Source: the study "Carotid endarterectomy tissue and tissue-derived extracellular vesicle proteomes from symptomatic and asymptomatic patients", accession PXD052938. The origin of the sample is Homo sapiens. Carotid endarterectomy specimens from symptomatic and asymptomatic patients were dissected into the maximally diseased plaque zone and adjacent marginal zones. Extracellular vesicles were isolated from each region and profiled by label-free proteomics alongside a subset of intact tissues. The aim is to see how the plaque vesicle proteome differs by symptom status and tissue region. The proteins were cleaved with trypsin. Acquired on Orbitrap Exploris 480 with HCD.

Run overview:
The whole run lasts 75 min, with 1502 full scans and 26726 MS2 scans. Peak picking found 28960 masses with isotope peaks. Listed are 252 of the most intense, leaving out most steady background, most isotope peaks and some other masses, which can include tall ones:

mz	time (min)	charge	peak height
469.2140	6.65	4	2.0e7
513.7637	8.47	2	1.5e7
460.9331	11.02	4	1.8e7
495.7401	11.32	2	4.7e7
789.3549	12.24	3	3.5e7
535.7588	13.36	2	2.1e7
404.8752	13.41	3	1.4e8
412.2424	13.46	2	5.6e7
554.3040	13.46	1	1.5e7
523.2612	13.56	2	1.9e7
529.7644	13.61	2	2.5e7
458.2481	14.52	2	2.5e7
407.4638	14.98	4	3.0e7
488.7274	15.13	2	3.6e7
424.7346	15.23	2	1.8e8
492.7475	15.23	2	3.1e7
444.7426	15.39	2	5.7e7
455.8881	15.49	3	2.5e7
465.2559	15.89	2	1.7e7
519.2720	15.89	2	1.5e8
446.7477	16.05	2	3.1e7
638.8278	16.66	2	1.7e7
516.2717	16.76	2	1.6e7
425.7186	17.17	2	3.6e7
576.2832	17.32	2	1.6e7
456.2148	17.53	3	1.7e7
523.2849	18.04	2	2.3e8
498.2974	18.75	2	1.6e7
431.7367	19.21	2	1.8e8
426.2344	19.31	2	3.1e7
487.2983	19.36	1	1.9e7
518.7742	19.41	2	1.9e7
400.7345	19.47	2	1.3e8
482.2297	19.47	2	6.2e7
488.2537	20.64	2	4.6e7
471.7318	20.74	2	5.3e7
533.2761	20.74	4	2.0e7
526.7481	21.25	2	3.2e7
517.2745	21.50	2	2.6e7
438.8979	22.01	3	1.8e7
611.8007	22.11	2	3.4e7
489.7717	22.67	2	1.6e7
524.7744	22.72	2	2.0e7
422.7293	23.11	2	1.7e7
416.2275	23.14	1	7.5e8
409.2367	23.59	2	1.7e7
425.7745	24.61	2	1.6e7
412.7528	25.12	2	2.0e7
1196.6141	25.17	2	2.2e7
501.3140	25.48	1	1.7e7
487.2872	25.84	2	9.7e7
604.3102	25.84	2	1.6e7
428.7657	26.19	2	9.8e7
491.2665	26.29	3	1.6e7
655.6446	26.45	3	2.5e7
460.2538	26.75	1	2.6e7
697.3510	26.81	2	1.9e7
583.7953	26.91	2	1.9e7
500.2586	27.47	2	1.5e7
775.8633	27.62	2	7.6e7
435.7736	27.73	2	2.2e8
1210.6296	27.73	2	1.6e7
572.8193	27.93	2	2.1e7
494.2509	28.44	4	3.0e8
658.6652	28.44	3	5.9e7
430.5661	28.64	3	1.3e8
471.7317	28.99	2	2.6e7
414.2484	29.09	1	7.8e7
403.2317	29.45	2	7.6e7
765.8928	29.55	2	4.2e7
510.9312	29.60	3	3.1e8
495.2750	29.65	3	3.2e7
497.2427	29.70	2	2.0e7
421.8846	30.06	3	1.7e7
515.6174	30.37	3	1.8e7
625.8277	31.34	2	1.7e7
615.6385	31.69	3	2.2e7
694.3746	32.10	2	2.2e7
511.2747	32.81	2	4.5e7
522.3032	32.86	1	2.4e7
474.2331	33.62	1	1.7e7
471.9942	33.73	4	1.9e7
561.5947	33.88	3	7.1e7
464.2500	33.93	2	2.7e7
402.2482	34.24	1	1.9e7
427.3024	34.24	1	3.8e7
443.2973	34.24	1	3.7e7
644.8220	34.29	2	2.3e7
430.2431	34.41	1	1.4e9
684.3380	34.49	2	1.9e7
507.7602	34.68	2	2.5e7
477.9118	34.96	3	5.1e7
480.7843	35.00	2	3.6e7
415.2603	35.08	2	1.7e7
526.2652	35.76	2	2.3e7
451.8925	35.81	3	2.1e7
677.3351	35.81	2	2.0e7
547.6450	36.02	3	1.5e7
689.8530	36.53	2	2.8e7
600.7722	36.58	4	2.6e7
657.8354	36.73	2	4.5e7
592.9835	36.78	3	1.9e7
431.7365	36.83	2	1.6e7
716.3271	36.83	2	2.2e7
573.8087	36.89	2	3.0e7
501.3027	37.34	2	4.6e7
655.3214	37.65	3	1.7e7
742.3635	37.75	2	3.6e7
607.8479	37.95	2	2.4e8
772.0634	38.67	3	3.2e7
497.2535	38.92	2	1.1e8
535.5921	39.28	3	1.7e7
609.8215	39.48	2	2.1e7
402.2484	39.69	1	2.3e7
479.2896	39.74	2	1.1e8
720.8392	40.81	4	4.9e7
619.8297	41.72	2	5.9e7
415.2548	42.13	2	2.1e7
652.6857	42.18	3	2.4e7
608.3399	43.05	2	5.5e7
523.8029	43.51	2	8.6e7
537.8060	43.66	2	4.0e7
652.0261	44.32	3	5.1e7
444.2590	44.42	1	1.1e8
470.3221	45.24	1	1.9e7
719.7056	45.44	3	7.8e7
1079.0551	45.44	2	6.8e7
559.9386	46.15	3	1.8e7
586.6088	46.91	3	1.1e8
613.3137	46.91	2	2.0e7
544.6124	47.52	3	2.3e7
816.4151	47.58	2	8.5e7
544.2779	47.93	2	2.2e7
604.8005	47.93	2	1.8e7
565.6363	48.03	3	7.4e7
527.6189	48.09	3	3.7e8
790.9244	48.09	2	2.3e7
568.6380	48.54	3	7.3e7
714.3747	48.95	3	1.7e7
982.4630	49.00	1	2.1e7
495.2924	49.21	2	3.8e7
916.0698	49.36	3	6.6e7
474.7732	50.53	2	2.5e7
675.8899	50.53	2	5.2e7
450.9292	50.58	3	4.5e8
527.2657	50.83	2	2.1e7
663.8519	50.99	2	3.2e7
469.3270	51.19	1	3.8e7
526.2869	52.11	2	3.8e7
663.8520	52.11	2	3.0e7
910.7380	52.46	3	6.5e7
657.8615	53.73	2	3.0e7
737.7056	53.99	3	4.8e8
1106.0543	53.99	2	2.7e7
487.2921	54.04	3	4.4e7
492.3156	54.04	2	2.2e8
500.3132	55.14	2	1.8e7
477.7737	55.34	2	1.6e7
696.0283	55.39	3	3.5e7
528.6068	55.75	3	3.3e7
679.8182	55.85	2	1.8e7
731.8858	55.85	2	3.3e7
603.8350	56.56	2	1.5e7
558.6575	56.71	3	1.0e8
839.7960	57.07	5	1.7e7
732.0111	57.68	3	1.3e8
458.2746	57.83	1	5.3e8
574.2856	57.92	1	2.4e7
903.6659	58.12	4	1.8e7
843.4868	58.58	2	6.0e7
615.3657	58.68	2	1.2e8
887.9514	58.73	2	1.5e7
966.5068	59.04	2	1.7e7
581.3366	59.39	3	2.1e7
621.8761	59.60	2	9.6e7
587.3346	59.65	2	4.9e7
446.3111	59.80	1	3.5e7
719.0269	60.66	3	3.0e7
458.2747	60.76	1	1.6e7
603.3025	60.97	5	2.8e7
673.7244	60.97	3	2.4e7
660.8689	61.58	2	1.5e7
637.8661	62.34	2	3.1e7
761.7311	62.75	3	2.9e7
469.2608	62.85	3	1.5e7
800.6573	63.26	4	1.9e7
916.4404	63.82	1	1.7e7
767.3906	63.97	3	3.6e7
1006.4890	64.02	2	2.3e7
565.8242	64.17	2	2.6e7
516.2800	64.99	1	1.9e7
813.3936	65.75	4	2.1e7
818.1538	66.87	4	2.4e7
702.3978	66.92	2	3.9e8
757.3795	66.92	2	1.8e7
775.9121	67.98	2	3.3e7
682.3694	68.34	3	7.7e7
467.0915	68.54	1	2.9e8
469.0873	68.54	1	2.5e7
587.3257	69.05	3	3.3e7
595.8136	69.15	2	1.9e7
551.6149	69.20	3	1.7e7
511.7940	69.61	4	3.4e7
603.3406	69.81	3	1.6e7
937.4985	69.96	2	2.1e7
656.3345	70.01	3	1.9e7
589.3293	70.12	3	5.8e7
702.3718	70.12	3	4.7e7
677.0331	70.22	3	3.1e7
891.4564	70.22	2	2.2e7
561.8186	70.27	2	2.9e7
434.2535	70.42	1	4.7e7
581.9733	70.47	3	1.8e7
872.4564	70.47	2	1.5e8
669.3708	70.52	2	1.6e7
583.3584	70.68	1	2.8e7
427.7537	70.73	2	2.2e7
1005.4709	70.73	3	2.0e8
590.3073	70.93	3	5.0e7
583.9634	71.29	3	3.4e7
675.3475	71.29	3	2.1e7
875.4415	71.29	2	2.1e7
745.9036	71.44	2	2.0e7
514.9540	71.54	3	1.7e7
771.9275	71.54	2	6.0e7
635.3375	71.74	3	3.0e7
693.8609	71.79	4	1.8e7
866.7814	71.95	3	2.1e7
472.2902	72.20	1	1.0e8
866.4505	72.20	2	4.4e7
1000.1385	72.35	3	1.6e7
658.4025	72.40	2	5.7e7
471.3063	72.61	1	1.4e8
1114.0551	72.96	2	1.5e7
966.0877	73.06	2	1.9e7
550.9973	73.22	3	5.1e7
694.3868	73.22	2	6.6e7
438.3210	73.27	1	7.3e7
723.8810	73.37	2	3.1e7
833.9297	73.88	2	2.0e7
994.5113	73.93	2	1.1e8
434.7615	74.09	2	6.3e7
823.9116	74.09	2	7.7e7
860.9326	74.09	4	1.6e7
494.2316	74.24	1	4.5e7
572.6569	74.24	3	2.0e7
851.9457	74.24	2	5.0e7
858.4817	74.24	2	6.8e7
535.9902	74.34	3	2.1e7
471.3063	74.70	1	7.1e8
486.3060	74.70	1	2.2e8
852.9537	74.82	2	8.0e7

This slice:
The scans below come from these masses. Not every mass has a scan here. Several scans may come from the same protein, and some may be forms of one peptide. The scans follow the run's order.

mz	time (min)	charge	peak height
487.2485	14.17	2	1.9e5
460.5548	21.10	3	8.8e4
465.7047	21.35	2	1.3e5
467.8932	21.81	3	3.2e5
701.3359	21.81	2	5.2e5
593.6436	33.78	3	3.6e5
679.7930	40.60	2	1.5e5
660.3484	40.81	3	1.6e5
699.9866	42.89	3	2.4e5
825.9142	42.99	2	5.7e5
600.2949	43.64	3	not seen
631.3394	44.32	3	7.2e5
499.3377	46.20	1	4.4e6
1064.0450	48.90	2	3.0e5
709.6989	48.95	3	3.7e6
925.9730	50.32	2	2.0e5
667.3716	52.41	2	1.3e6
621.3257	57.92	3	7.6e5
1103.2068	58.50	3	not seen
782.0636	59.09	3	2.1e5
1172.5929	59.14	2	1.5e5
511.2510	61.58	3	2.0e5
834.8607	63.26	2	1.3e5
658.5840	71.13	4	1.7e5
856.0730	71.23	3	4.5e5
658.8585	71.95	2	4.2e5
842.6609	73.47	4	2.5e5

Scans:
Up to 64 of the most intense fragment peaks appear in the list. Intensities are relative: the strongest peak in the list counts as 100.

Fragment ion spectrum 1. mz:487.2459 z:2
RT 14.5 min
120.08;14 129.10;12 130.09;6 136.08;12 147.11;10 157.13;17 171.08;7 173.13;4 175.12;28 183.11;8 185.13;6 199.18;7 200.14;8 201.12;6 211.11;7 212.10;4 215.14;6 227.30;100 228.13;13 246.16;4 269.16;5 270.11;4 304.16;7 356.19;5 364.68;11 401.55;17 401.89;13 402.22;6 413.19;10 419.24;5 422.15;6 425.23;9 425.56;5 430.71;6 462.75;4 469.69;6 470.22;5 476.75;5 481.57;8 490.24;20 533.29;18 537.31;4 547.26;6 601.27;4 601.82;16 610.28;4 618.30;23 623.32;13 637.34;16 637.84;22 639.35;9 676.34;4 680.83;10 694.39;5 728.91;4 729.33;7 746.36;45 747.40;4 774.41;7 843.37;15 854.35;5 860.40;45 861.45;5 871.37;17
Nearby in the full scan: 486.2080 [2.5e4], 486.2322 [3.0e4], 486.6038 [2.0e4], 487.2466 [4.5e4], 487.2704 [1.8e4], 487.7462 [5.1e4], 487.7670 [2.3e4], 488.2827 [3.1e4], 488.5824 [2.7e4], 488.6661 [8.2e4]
Rank 1: INQQWER - 99%
Protein: Fibronectin (FN1, P02751)
What each peak is:
ion	m/z
y6	860.40
y5	746.36
y1	175.12
y4	618.30
y3	490.24
y6-17	843.37
b2	228.13
y5-18(2+)	364.68
a2	200.14
y5-17	729.33
y2	304.16
b2-17	211.11
y6(2+)	430.71
b3	356.19
y4-17	601.27

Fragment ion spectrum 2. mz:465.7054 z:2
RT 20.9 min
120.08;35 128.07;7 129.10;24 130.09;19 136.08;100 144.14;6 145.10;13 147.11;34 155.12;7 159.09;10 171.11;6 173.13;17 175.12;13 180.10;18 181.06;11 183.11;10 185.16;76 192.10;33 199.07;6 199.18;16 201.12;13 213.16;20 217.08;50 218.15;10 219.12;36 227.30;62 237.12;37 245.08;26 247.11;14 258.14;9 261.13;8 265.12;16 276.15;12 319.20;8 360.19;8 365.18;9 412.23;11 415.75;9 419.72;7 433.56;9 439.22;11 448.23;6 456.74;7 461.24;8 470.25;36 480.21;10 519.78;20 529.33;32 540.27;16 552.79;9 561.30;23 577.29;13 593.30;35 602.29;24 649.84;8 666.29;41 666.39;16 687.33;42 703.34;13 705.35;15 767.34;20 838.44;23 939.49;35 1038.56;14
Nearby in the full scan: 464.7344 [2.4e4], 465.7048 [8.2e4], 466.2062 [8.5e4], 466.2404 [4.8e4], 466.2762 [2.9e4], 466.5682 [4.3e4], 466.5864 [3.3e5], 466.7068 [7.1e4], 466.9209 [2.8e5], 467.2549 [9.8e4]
Rank 1: YTWDM[Oxidation]AK - 99%
Protein: Fibrinogen beta chain (FGB, P02675)
What each peak is:
ion	m/z
Y immonium	136.08
y5	666.29
a2	237.12
y1	147.11
y1-18	129.10
y5-64	602.29
y6	767.34
y1-17	130.09
b2	265.12
y2-17	201.12
y6-64	703.34
W immonium	159.09
y4	480.21
y2	218.15
y3	365.18

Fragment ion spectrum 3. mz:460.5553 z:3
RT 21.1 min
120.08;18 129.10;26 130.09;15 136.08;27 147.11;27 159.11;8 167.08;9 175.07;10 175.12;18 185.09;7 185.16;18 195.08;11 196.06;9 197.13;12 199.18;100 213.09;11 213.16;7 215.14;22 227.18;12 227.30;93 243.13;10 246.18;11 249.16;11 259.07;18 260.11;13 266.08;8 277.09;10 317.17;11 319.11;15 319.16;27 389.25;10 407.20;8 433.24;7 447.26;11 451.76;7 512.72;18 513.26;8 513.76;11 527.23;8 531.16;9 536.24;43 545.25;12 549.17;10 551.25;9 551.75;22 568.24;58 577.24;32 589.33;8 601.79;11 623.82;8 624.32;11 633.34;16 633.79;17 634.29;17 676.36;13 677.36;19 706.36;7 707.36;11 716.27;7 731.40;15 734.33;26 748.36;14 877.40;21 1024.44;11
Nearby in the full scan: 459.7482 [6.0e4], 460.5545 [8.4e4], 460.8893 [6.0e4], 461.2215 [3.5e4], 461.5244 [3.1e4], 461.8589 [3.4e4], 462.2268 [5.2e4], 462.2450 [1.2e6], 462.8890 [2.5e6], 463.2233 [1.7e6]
Rank 1: LIEM[Oxidation]EDWKGDK - 99%
Protein: Fibrinogen beta chain (FGB, P02675)
What each peak is:
ion	m/z
a2	199.18
y9-18(2+)	568.24
y9(2+)	577.24
y1	147.11
y3	319.16
y1-18	129.10
y7	877.40
y8(2+)	512.72
y10(2+) 13C	634.29
y10(2+)	633.79
y5	633.34
y1-17	130.09
y6	748.36
b2	227.18
y9-64(2+)	545.25
y4	447.26
y8	1024.44
y5(2+)	317.17
y10-64(2+)	601.79
b9-17(2+)	551.25

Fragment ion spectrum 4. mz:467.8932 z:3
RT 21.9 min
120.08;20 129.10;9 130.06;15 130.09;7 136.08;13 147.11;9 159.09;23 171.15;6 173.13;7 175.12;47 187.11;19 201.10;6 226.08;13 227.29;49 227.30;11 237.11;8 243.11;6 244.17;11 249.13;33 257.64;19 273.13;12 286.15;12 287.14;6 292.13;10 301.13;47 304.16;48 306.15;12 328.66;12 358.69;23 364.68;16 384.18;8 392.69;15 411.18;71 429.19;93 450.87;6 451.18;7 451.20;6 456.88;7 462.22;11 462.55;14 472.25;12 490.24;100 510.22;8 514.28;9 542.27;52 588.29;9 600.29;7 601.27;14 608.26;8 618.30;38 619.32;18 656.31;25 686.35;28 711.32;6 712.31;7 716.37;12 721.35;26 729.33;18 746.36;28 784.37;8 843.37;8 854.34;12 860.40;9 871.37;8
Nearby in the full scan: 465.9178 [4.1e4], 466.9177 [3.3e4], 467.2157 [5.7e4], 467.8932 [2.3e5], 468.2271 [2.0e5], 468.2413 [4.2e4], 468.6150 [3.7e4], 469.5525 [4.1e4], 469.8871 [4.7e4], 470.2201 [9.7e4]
Compared with scan 1, this peptide measures about 428.18 Da heavier. The peaks in common include that scan's y1, y2, y3, y4, y5 and y6. Moved by the same mass: scan 1's b2 to 656.31 (b5 here), b3 to 784.37 (b6 here).
Rank 1: HYQINQQWER - 99%
Protein: Fibronectin (FN1, P02751)
What each peak is:
ion	m/z
y3	490.24
b3	429.19
b3-18	411.18
b4	542.27
y2	304.16
b2	301.13
y1	175.12
y4	618.30
y5	746.36
b5	656.31
W immonium	159.09
y5-17	729.33
y5-18(2+)	364.68
b6(2+)	392.69
y4-17	601.27
precursor-17(3+) 13C	462.55
Y immonium	136.08
y2-18	286.15
b5(2+)	328.66
a2	273.13
precursor-17(3+)	462.22
YQ internal	292.13
y6	860.40
a4	514.28
y3-17(2+)	237.11
b6-17(2+)	384.18
b6	784.37
y6-17	843.37
y4-18	600.29
y2-17	287.14
NQ internal	243.11

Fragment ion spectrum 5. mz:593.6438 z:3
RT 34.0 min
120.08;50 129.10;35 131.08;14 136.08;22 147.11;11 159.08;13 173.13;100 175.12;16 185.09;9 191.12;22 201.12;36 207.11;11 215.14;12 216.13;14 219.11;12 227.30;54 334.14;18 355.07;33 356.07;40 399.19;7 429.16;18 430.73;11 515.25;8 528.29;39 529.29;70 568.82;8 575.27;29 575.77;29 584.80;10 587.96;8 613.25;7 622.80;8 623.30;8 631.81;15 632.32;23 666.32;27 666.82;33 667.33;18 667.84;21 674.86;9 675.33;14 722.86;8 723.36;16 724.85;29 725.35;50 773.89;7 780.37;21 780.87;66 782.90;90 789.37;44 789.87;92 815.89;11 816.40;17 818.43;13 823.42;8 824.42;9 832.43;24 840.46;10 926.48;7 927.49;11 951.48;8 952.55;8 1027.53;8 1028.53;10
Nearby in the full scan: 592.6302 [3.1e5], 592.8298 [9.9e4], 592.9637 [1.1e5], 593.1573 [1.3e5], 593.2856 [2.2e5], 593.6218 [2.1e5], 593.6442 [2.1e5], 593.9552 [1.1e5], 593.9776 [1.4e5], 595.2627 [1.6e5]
Rank 1: KSPSDVKPLPSPDTDVP - 90%
Protein: Glycophorin-A (GYPA, P02724)
What each peak is:
ion	m/z
b15(2+)	782.90
b16(2+)	832.43
b2	216.13
y2	215.14
b13(2+)	674.86
b16-18(2+)	823.42
b9	952.55
b5	515.25
b11(2+)	568.82
precursor-17(3+)	587.96
b15-18(2+)	773.89

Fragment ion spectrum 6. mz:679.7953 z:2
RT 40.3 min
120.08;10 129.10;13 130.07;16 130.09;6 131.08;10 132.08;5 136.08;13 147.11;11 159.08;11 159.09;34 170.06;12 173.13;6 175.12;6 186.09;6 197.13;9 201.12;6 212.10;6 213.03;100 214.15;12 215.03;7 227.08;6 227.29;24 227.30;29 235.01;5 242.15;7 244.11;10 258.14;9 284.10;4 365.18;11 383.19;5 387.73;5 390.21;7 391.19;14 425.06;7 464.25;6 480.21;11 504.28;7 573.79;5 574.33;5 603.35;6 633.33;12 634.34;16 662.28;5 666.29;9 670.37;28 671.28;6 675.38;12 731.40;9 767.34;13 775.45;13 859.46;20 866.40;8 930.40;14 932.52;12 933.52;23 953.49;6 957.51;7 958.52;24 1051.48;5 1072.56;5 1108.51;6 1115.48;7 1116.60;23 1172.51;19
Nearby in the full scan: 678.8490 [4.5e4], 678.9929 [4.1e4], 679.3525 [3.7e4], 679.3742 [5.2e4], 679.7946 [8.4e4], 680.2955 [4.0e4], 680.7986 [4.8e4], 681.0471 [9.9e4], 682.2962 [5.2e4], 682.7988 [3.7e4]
Against scan 2, this peptide measures about 428.18 Da heavier. The peaks in common include that scan's y1, y3, y4, y5 and y6.
Rank 1: WGGQYTWDM[Oxidation]AK - 99%
Protein: Fibrinogen beta chain (FGB, P02675)
What each peak is:
ion	m/z
W immonium	159.09
y10	1172.51
y7	930.40
Y immonium	136.08
y1-18	129.10
y6	767.34
y4	480.21
y1	147.11
y3	365.18
b2	244.11
y5	666.29
y7-64	866.40
y9	1115.48
precursor-17(2+)	671.28
y2-17	201.12
y10-64	1108.51
y1-17	130.09
y9-64	1051.48

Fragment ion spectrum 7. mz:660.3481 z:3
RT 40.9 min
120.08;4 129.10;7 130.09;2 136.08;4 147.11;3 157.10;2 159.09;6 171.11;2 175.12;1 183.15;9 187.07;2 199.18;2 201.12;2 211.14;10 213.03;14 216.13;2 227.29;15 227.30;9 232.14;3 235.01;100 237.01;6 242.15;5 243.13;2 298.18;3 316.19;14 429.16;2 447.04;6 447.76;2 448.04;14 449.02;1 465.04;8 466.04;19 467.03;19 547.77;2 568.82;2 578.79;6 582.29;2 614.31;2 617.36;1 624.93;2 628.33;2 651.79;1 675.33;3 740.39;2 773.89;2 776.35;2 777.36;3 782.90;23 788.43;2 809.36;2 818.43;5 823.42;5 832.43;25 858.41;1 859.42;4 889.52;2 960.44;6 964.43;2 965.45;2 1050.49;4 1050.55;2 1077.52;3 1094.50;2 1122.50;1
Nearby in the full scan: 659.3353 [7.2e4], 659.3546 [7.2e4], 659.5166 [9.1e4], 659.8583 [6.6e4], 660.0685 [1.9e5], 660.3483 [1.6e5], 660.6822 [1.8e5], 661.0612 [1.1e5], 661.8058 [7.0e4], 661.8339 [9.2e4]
Compared with scan 5, this peptide measures about 200.11 Da heavier. The peaks in common include that scan's b2, b11(2+), b15(2+) and b16(2+).
Rank 1: KSPSDVKPLPSPDTDVPLS - 90%
Protein: Glycophorin-A (GYPA, P02724)
What each peak is:
ion	m/z
b16(2+)	832.43
b15(2+)	782.90
y3	316.19
b16-18(2+)	823.42
y3-18	298.18
b11(2+)	568.82
y2-18	201.12
b15-18(2+)	773.89
b2	216.13
b3(2+)	157.10
b6	614.31

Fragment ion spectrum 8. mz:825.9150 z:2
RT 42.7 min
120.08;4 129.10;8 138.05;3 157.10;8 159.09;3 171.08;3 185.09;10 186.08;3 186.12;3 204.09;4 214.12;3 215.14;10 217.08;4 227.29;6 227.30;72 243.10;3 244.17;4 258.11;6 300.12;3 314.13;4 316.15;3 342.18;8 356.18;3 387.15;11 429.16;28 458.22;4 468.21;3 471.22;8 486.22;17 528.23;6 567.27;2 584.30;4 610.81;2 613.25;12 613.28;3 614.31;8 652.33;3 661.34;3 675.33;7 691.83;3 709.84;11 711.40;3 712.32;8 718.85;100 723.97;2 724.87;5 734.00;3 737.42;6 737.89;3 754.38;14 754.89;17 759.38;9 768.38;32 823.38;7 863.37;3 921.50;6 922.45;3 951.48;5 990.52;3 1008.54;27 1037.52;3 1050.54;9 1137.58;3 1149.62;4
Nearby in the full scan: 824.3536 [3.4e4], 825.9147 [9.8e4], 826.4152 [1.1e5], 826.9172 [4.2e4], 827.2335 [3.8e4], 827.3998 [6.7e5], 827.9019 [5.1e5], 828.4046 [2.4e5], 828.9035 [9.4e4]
Relative to scan 5, this peptide measures about 128.09 Da lighter. Shared peaks include scan 5's y2. Moved by the same mass, divided by the ion's charge: scan 5's b5 to 387.15 (b4 here), b13(2+) to 610.81 (b12(2+) here), b15(2+) to 718.85 (b14(2+) here), b16(2+) to 768.38 (b15(2+) here).
Rank 1: SPSDVKPLPSPDTDVP - 98%
Protein: Glycophorin-A (GYPA, P02724)
What each peak is:
ion	m/z
b14(2+)	718.85
b15(2+)	768.38
PDTD internal	429.16
b10	1008.54
b5	486.22
PSPDTD internal	613.25
b4	387.15
b14-18(2+)	709.84
y2	215.14
b2	185.09
b15-18(2+)	759.38
b6	614.31
y7-18	712.32
a2	157.10
y5-18	528.23
b9	921.50
y14-18(2+)	724.87
PDT internal	314.13
a5	458.22
DT internal	217.08
b13-18(2+)	652.33
b13(2+)	661.34
b5-18	468.21
y9-18	922.45
TDV internal	316.15
y10	1037.52
PSD internal	300.12
b10-18	990.52
b12(2+)	610.81

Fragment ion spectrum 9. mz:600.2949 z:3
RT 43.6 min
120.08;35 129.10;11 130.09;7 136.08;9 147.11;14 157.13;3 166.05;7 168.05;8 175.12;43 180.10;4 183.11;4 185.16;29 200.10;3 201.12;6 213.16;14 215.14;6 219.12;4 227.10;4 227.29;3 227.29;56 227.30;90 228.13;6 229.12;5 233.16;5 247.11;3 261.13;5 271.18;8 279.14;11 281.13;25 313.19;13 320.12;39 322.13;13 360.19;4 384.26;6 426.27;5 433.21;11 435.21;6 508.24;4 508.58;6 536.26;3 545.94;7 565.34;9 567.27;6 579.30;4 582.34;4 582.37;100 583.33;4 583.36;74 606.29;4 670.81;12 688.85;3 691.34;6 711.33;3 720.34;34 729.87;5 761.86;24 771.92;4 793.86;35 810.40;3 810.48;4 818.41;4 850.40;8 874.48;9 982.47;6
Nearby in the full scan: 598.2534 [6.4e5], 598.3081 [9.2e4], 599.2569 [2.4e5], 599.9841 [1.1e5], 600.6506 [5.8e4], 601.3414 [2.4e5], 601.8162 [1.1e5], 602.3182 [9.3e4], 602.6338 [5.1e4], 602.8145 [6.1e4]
Rank 1: VLM[Oxidation]VELFM[Oxidation]REEQDK - 90%
Protein: Anoctamin-1 (ANO1, Q5XXA6)
What each peak is:
ion	m/z
y12(2+)	793.86
F immonium	120.08
y11(2+)	720.34
a2	185.16
y12-64(2+)	761.86
b2	213.16
y1	147.11
y10(2+)	670.81
y1-18	129.10
y13(2+)	850.40
y1-17	130.09
y13(3+)	567.27
b3	360.19
y9(2+)	606.29
y13-64(2+)	818.41

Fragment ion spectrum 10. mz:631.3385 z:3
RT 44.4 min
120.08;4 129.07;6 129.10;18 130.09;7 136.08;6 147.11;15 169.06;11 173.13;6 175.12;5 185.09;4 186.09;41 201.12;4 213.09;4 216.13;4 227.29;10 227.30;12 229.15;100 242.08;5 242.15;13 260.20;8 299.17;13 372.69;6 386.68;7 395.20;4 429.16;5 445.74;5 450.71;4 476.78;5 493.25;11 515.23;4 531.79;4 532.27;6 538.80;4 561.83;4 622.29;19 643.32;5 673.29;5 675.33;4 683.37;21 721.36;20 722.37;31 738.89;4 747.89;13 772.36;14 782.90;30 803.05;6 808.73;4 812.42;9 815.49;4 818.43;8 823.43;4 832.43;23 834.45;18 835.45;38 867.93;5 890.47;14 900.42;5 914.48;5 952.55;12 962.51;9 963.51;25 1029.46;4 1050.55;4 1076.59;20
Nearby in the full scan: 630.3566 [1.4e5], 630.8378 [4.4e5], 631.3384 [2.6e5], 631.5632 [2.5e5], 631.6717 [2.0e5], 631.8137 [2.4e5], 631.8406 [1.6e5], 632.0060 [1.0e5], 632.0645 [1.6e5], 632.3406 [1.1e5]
Against scan 7, the neutral mass is about 87.03 Da lighter. The peaks in common include scan 7's b2, b15(2+) and b16(2+). Moved by the same mass: scan 7's y3 to 229.15 (y2 here).
Rank 1: KSPSDVKPLPSPDTDVPL - 60%
Protein: Glycophorin-A (GYPA, P02724), if the peptide is right
What each peak is:
ion	m/z
y2	229.15
b15(2+)	782.90
b16(2+)	832.43
b9	952.55
b9(2+)	476.78
PDTD internal	429.16
b16-18(2+)	823.43
b2	216.13

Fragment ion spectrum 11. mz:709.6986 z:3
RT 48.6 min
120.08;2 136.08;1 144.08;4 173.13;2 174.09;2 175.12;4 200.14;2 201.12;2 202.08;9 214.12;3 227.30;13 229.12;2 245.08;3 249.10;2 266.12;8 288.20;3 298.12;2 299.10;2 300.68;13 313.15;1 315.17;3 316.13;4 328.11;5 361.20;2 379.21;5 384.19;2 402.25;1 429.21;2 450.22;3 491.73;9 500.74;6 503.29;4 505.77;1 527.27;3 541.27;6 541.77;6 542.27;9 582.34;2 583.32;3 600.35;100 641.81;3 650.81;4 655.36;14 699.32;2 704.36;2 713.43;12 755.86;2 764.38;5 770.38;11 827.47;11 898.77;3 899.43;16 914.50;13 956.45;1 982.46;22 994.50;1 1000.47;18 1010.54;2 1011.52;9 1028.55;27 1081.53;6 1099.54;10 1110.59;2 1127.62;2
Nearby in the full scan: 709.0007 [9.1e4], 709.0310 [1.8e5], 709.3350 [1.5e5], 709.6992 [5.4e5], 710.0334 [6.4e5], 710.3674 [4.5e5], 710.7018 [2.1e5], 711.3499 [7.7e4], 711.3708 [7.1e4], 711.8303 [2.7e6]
Rank 1: HQLYIDETVNSNIPTNLR - 99%
Protein: Fibrinogen beta chain (FGB, P02675)
What each peak is:
ion	m/z
y5	600.35
y9	1028.55
b8-18	982.46
b8	1000.47
b7	899.43
b5	655.36
y8	914.50
y5(2+)	300.68
y6	713.43
y7	827.47
b6	770.38
b9	1099.54
b4	542.27
NS internal	202.08
y9-17	1011.52
b8-18(2+)	491.73
b2	266.12
b9-18(2+) 13C	541.77
b9-18	1081.53
b8(2+)	500.74
b9-18(2+)	541.27
b13(2+)	764.38
b3	379.21
b11(2+)	650.81
y4	503.29
y1	175.12
NSN internal	316.13
DE internal	245.08
y5-17	583.32
VN internal	214.12
y2	288.20
b11-18(2+)	641.81
b7(2+)	450.22
TVN internal	315.17
NSNI internal	429.21
y9-18	1010.54
b3-18	361.20
y10-17	1110.59
y10	1127.62
TV internal	201.12
y5-18	582.34
b13-17(2+)	755.86
NSN-18 internal	298.12
NS-28 internal	174.09
TV-28 internal	173.13
b2-17	249.10
ID internal	229.12
b12-17(2+)	699.32
Y immonium	136.08
y9-18(2+)	505.77
y3	402.25
PTN internal	313.15

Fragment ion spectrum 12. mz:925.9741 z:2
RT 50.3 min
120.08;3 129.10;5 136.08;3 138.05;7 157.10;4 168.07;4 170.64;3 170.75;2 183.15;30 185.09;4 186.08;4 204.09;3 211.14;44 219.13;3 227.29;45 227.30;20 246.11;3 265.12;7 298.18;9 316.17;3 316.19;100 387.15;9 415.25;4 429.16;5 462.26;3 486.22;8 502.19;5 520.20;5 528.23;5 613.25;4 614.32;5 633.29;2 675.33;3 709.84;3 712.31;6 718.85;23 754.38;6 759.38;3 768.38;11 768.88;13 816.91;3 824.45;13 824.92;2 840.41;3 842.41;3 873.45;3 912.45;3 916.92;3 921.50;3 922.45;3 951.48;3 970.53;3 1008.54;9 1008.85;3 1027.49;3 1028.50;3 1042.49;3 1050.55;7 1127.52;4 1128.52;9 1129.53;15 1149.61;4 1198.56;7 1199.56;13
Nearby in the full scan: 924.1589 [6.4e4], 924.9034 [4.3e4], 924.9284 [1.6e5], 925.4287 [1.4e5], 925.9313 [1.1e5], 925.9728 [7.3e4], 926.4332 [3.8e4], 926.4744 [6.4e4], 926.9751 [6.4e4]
Relative to scan 7, the neutral mass is about 128.09 Da lighter. The peaks in common include scan 7's y3. Moved by the same mass, divided by the ion's charge: scan 7's b6 to 486.22 (b5 here), b15(2+) to 718.85 (b14(2+) here), b16(2+) to 768.38 (b15(2+) here).
Rank 1: SPSDVKPLPSPDTDVPLS - 99%
Protein: Glycophorin-A (GYPA, P02724)
What each peak is:
ion	m/z
y3	316.19
PL internal	211.14
PL-28 internal	183.15
b14(2+)	718.85
b8	824.45
b15(2+) 13C	768.88
b15(2+)	768.38
b10	1008.54
b4	387.15
y3-18	298.18
b5	486.22
PDTD internal	429.16
PDTDV internal	528.23
b6	614.32
b2	185.09
PSPDTD internal	613.25
a2	157.10
y4	415.25
y2	219.13
b14-18(2+)	709.84
y10 13C	1028.50
y10	1027.49
b17(2+)	873.45
b16(2+)	816.91
b15-18(2+)	759.38
b9	921.50
y16-18(2+)	824.92

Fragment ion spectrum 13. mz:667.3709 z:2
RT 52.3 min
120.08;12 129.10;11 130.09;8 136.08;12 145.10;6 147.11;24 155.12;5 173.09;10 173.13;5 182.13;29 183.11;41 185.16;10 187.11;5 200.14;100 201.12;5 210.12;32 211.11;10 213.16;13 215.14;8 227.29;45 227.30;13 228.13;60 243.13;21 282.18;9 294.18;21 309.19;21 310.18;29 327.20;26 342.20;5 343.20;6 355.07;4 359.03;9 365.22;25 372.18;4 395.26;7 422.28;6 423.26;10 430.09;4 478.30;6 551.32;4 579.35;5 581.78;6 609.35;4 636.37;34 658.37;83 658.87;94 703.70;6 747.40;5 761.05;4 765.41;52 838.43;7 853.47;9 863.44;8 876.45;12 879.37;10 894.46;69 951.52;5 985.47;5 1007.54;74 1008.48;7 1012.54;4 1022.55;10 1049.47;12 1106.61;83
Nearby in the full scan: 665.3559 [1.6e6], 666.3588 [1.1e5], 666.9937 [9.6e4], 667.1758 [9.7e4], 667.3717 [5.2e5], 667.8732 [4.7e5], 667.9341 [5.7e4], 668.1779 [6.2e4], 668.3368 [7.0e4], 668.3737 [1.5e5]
Rank 1: QVVLEEGTIAFK - 99%
Protein: Platelet glycoprotein 4 (CD36, P16671)
What each peak is:
ion	m/z
a2	200.14
precursor-18(2+) 13C	658.87
y10	1106.61
precursor-18(2+)	658.37
y9	1007.54
y8	894.46
b2	228.13
y7	765.41
y6	636.37
b2-18	210.12
b3-17	310.18
b3	327.20
y3	365.22
y1	147.11
LE internal	243.13
b3-18	309.19
y2	294.18
VL internal	213.16
y8-18	876.45
F immonium	120.08
y1-18	129.10
b4-17	423.26
b10-18	1022.55
VL-28 internal	185.16
b2-17	211.11
y1-17	130.09
TI internal	215.14
b8-18	838.43
y4	478.30
b4-18	422.28
GTIA internal	343.20
y7-18	747.40
y5	579.35
VLE internal	342.20
b9-18	951.52
b5-18	551.32
LEE internal	372.18

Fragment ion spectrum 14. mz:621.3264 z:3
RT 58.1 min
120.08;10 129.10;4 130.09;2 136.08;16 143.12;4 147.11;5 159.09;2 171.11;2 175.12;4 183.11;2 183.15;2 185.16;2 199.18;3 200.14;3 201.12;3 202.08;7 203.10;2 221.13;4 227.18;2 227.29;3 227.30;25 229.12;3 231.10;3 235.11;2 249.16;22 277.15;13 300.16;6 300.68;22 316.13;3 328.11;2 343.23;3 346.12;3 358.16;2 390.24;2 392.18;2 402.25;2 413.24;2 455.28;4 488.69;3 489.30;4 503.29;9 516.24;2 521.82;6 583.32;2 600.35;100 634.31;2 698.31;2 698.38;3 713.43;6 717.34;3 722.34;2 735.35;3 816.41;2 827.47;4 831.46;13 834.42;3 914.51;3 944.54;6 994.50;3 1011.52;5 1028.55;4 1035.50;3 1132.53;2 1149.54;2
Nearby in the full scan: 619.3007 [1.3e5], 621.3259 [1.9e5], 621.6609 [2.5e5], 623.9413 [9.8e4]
Against scan 11, the neutral mass is about 265.12 Da lighter. Shared peaks include scan 11's y3, y4, y5, y5(2+), y6, y7, y8 and y9. Shifted by that mass: that scan's b4 to 277.15 (b2 here), b5 to 390.24 (b3 here), b7 to 634.31 (b5 here), b8 to 735.35 (b6 here), b9 to 834.42 (b7 here).
Rank 1: LYIDETVNSNIPTNLR - 99%
Protein: Fibrinogen beta chain (FGB, P02675)
What each peak is:
ion	m/z
y5	600.35
y5(2+)	300.68
a2	249.16
Y immonium	136.08
b2	277.15
y4	503.29
NS internal	202.08
y6	713.43
y9-17	1011.52
y1	175.12
y7	827.47
y9	1028.55
y8	914.51
ET internal	231.10
TV internal	201.12
NSN internal	316.13
b6-18	717.34
ID internal	229.12
b7	834.42
b6	735.35
b9	1035.50
DET internal	346.12
y3	402.25
IDE internal	358.16
b7-18	816.41
TV-18 internal	183.11
DET-18 internal	328.11
ET-28 internal	203.10
YID internal	392.18
b10	1149.54
b5	634.31
y5-17	583.32
b3	390.24

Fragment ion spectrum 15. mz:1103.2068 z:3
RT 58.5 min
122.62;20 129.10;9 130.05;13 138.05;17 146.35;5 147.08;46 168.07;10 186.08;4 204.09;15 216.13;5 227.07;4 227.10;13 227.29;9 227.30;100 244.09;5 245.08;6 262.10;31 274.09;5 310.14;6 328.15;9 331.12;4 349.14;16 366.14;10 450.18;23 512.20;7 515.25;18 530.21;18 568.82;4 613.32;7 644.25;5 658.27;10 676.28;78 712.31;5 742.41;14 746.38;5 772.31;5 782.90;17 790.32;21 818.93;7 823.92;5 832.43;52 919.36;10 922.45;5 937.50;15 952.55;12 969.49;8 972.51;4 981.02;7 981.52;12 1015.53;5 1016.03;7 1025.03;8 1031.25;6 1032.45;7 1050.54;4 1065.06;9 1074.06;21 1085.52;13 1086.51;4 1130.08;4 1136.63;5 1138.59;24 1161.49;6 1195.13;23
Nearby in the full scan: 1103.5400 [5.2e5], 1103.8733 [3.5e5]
Relative to scan 7, the neutral mass is about 1328.58 Da heavier. Shared peaks include that scan's b2, b11(2+), b15(2+) and b16(2+).
Rank 1: KSPSDVKPLPSPDTDVPLSSVEIENPETSDQ - 99%
Protein: Glycophorin-A (GYPA, P02724)
What each peak is:
ion	m/z
y6	676.28
b16(2+)	832.43
y1	147.08
y2	262.10
b22(2+)	1138.59
y4	450.18
b23(2+)	1195.13
y7	790.32
b21(2+)	1074.06
PETSD internal	530.21
b5	515.25
b15(2+)	782.90
y3	349.14
b18(2+)	937.50
b7	742.41
y1-17	130.05
PE internal	227.10
b9	952.55
b19(2+) 13C	981.52
y6-18	658.27
y8	919.36
PET internal	328.15
b21-18(2+)	1065.06
b19(2+)	981.02
PLSSVE internal	613.32
b20-18(2+) 13C	1016.03
y9	1032.45
y2-17	245.08
PET-18 internal	310.14
y10	1161.49
b11	1136.63
b2	216.13
y7-18	772.31
b20-18(2+)	1015.53
b16-17(2+)	823.92
y2-18	244.09
b11(2+)	568.82
b19-17(2+)	972.51
y3-18	331.12

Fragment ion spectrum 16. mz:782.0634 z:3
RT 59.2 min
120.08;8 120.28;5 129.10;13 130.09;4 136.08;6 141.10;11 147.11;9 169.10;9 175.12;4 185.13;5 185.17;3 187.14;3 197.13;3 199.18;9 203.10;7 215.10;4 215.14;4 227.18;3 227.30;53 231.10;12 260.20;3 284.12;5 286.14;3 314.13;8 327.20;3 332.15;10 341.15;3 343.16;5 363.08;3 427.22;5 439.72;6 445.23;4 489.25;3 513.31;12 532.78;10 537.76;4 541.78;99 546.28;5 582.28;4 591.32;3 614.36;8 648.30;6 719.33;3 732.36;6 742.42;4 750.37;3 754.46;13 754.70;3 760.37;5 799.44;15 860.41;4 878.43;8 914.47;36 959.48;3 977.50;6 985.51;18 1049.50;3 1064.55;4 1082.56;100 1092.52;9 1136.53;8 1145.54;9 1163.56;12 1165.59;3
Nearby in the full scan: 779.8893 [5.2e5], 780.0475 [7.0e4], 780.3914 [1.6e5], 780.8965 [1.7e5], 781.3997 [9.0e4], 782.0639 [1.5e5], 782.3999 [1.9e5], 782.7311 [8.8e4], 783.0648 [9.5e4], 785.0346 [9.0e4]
Rank 1: TETITGFQVDAVPAN[Deamidated]GQTPIQR - 99%
Protein: Fibronectin (FN1, P02751)
What each peak is:
ion	m/z
y10	1082.56
y10(2+)	541.78
y8	914.47
y9	985.51
y7	799.44
b11	1163.56
b2	231.10
y4	513.31
PA-28 internal	141.10
y10-18(2+)	532.78
b3	332.15
PA internal	169.10
b11-18	1145.54
b10	1092.52
y5	614.36
F immonium	120.08
b3-18	314.13
b8	878.43
a2	203.10
b7-18	732.36
b9	977.50
PAN[Deamidated] internal	284.12
b4-18	427.22
b5	546.28
QVD internal	343.16
b8-18	860.41
b4	445.23
y10-18	1064.55
TI internal	215.14
y1	175.12
y6	742.42
VD internal	215.10
y11(2+)	591.32
b7	750.37
TI-28 internal	187.14
VDA internal	286.14
PAN[Deamidated]G internal	341.15
VP internal	197.13
b9-18	959.48

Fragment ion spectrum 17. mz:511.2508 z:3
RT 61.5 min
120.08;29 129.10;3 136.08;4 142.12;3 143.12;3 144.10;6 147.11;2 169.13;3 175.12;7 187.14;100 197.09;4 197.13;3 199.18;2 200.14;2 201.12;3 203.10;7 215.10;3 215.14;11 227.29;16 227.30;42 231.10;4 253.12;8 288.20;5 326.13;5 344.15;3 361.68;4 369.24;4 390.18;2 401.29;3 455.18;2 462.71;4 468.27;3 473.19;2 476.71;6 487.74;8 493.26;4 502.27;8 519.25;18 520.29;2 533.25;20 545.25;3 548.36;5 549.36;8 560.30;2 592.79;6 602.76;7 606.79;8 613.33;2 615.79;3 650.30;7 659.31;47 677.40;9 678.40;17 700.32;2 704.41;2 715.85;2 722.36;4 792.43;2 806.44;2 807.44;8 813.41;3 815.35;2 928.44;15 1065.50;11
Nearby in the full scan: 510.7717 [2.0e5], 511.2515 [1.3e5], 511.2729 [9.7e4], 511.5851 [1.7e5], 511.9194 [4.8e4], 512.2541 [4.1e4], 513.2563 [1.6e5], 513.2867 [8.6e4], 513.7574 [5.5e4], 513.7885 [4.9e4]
Rank 1: TILDDLRAEDHFS - 99%
Protein: Inter-alpha-trypsin inhibitor heavy chain H2 (ITIH2, P19823)
What each peak is:
ion	m/z
a2	187.14
y11(2+)	659.31
F immonium	120.08
b2	215.14
y8(2+)	487.74
y2	253.12
y11-18(2+)	650.30
y10(2+)	602.76
LDD internal	344.15
y9(2+)	545.25
b2-18	197.13
y12(2+)	715.85
y3	390.18

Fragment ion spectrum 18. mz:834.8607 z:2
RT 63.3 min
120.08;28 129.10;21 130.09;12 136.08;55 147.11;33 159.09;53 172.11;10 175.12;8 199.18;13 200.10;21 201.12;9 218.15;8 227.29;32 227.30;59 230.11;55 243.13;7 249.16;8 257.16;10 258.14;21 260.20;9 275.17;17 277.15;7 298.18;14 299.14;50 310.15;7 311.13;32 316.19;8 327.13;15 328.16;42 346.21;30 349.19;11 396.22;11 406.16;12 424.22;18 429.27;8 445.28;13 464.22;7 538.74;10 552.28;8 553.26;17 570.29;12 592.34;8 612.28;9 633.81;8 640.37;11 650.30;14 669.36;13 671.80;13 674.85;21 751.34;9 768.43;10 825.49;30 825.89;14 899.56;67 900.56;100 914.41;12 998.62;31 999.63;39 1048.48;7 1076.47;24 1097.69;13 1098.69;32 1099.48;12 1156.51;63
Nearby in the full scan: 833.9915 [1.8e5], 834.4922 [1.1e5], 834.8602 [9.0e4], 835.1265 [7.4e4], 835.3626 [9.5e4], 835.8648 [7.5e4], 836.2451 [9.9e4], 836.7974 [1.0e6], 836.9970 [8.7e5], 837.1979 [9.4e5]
Rank 1: YYWGGQYTWDMAK - 99%
Protein: Fibrinogen beta chain (FGB, P02675)
What each peak is:
ion	m/z
y10	1156.51
Y immonium	136.08
W immonium	159.09
a2	299.14
y1	147.11
y1-18	129.10
b2	327.13
y5	650.30
y11(2+)	671.80
y7	914.41
y9	1099.48
y1-17	130.09
y3	349.19
y2-17	201.12
y6	751.34
y2	218.15
y4	464.22

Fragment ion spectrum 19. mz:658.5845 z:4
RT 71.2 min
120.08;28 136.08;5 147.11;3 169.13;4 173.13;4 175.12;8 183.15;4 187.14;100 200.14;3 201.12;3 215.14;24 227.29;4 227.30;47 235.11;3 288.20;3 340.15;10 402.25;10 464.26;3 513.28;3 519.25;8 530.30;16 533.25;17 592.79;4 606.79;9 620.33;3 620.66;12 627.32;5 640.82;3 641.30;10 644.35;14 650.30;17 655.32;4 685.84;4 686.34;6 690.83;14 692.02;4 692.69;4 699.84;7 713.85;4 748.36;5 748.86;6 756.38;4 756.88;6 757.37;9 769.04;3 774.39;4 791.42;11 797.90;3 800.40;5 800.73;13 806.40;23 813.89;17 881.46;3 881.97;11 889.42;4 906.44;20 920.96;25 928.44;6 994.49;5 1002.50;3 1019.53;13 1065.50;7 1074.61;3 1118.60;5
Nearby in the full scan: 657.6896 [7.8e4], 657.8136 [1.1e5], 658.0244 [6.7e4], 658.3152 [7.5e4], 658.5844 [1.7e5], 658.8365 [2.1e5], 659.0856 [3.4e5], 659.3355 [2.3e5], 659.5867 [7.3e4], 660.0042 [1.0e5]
Rank 1: TILDDLRAEDHFSVIDFNQNIR - 99%
Protein: Inter-alpha-trypsin inhibitor heavy chain H2 (ITIH2, P19823)
What each peak is:
ion	m/z
a2	187.14
F immonium	120.08
b16(2+)	920.96
b2	215.14
y20(3+)	806.40
y7	906.44
y4	530.30
y5	644.35
y8	1019.53
y6	791.42
y3	402.25
b13(2+)	757.37
y1	175.12
b13-18(2+) 13C	748.86
b17(2+)	994.49
b13-18(2+)	748.36
y5-17	627.32
y9	1118.60
y7-17	889.42
y6-17	774.39
b12(2+)	713.85
y17(3+)	692.02
y2	288.20
b8-17	881.46
b14-18(2+)	797.90
FS internal	235.11
y8-17	1002.50
y4-17	513.28

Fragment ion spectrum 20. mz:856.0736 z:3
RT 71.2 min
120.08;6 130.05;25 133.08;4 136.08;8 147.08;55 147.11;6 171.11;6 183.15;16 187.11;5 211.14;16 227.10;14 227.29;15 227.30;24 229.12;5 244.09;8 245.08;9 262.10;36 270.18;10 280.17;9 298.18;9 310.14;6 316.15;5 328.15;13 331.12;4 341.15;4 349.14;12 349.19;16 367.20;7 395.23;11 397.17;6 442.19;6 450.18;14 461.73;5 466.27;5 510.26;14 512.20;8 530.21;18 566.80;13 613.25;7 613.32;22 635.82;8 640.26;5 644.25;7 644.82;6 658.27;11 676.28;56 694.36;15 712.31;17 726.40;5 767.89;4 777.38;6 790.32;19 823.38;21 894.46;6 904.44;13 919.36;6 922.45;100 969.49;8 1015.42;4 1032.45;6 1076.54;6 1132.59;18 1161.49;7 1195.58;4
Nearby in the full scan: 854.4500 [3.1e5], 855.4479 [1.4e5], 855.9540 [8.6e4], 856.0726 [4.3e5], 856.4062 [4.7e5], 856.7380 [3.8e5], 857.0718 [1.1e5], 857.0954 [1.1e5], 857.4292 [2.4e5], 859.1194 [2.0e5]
Relative to scan 15, the neutral mass is about 741.40 Da lighter. Shared peaks include scan 15's y2, y3, y4, y6, y7, y8, y9 and y10. Moved by the same mass: that scan's b9 to 211.14 (b2 here), b11 to 395.23 (b4 here).
Rank 1: PLPSPDTDVPLSSVEIENPETSDQ - 99%
Protein: Glycophorin-A (GYPA, P02724)
What each peak is:
ion	m/z
b9	922.45
y6	676.28
y1	147.08
y2	262.10
y1-17	130.05
PLSSVE internal	613.32
b8	823.38
y7	790.32
PETSD internal	530.21
b11	1132.59
b2	211.14
a2	183.15
PE internal	227.10
y4	450.18
b9-18	904.44
PET internal	328.15
y3	349.14
b4	395.23
y6-18	658.27
LPS-18 internal	280.17
LPS internal	298.18
y2-17	245.08
y2-18	244.09
PSPDTD internal	613.25
y10	1161.49
a9	894.46
y9	1032.45
NPET internal	442.19
PET-18 internal	310.14
y8	919.36
PSPD internal	397.17
VE internal	229.12
TDV internal	316.15
SV internal	187.11
ENP internal	341.15
y3-18	331.12
y9-17	1015.42

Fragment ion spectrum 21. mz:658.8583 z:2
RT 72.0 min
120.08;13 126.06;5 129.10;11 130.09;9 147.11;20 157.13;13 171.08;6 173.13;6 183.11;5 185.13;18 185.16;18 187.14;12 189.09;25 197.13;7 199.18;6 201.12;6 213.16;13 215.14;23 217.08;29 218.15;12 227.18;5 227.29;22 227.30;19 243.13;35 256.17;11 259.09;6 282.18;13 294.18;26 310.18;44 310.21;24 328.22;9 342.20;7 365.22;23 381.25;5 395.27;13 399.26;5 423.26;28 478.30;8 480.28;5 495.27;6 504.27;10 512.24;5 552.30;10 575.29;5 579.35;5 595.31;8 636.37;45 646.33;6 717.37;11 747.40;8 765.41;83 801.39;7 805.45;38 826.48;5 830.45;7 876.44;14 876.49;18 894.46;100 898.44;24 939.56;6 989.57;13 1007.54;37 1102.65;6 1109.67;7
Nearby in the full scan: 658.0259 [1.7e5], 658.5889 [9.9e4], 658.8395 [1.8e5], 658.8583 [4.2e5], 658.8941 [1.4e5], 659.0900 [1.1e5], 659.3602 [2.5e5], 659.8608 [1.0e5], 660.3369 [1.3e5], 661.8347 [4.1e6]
Relative to scan 13, this peptide measures about 17.03 Da lighter. Recurring here: scan 13's y2, y3, y4, y5, y6, y7, y8 and y9. Moved by the same mass: that scan's b3 to 310.18.
Rank 1: [Gln->pyro-Glu]-QVVLEEGTIAFK - 99%
Protein: Platelet glycoprotein 4 (CD36, P16671)
What each peak is:
ion	m/z
y8	894.46
y7	765.41
y6	636.37
b3	310.18
y9	1007.54
LE internal	243.13
b4	423.26
y2	294.18
y3	365.22
TI internal	215.14
y1	147.11
VL-28 internal	185.16
y8-18	876.44
a3	282.18
a4	395.27
VL internal	213.16
F immonium	120.08
TI-28 internal	187.14
y1-18	129.10
y9(2+)	504.27
b5	552.30
y1-17	130.09
y4	478.30
y7-18	747.40
TI-18 internal	197.13
VLE internal	342.20
y9-18(2+)	495.27
EE internal	259.09
a2	183.11
y5	579.35
Apparently also in the isolation window: IAALQAFADQLIAAGHYAK [z=3] - b2 185.13, y2 218.15, b3 256.17, y5 575.29, y6 646.33, y7 717.37, y8 830.45

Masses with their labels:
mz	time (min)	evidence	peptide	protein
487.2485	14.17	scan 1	INQQWER	FN1
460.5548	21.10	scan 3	LIEM[Oxidation]EDWKGDK	FGB
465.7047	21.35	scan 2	YTWDM[Oxidation]AK	FGB
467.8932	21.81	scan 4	HYQINQQWER	FN1
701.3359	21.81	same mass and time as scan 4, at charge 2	HYQINQQWER	FN1
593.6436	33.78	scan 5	KSPSDVKPLPSPDTDVP	GYPA
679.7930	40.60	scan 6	WGGQYTWDM[Oxidation]AK	FGB
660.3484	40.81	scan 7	KSPSDVKPLPSPDTDVPLS	GYPA
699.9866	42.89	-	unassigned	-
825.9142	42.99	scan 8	SPSDVKPLPSPDTDVP	GYPA
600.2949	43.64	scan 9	VLM[Oxidation]VELFM[Oxidation]REEQDK	ANO1
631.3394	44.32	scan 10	KSPSDVKPLPSPDTDVPL (uncertain)	GYPA, if the peptide is right
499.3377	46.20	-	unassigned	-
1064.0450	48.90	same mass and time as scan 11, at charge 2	HQLYIDETVNSNIPTNLR	FGB
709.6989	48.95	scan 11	HQLYIDETVNSNIPTNLR	FGB
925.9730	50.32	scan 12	SPSDVKPLPSPDTDVPLS	GYPA
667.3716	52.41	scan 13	QVVLEEGTIAFK	CD36
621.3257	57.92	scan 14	LYIDETVNSNIPTNLR	FGB
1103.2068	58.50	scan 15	KSPSDVKPLPSPDTDVPLSSVEIENPETSDQ	GYPA
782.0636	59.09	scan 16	TETITGFQVDAVPAN[Deamidated]GQTPIQR	FN1
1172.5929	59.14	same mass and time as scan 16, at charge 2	TETITGFQVDAVPAN[Deamidated]GQTPIQR	FN1
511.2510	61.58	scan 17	TILDDLRAEDHFS	ITIH2
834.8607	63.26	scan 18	YYWGGQYTWDMAK	FGB
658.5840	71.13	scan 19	TILDDLRAEDHFSVIDFNQNIR	ITIH2
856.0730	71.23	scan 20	PLPSPDTDVPLSSVEIENPETSDQ	GYPA
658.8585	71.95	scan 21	[Gln->pyro-Glu]-QVVLEEGTIAFK	CD36
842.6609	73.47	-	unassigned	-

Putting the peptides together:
- Scans 1, 4 and 16: 3 peptides of Fibronectin (FN1, P02751). These scans cover residues 58-67 and 1929-1950 of its 2477 residues.
- Scans 2, 3, 6, 11, 14 and 18: 6 peptides of Fibrinogen beta chain (FGB, P02675). These scans cover residues 179-196, 341-351 and 446-458 of its 491 residues.
- Scans 5, 7, 8, 12, 15 and 20: 6 peptides of Glycophorin-A (GYPA, P02724). These scans cover residues 120-150 of its 150 residues. Scan 10 may belong here too.
- Scans 17 and 19: 2 peptides of Inter-alpha-trypsin inhibitor heavy chain H2 (ITIH2, P19823). These scans cover residues 335-356 of its 946 residues.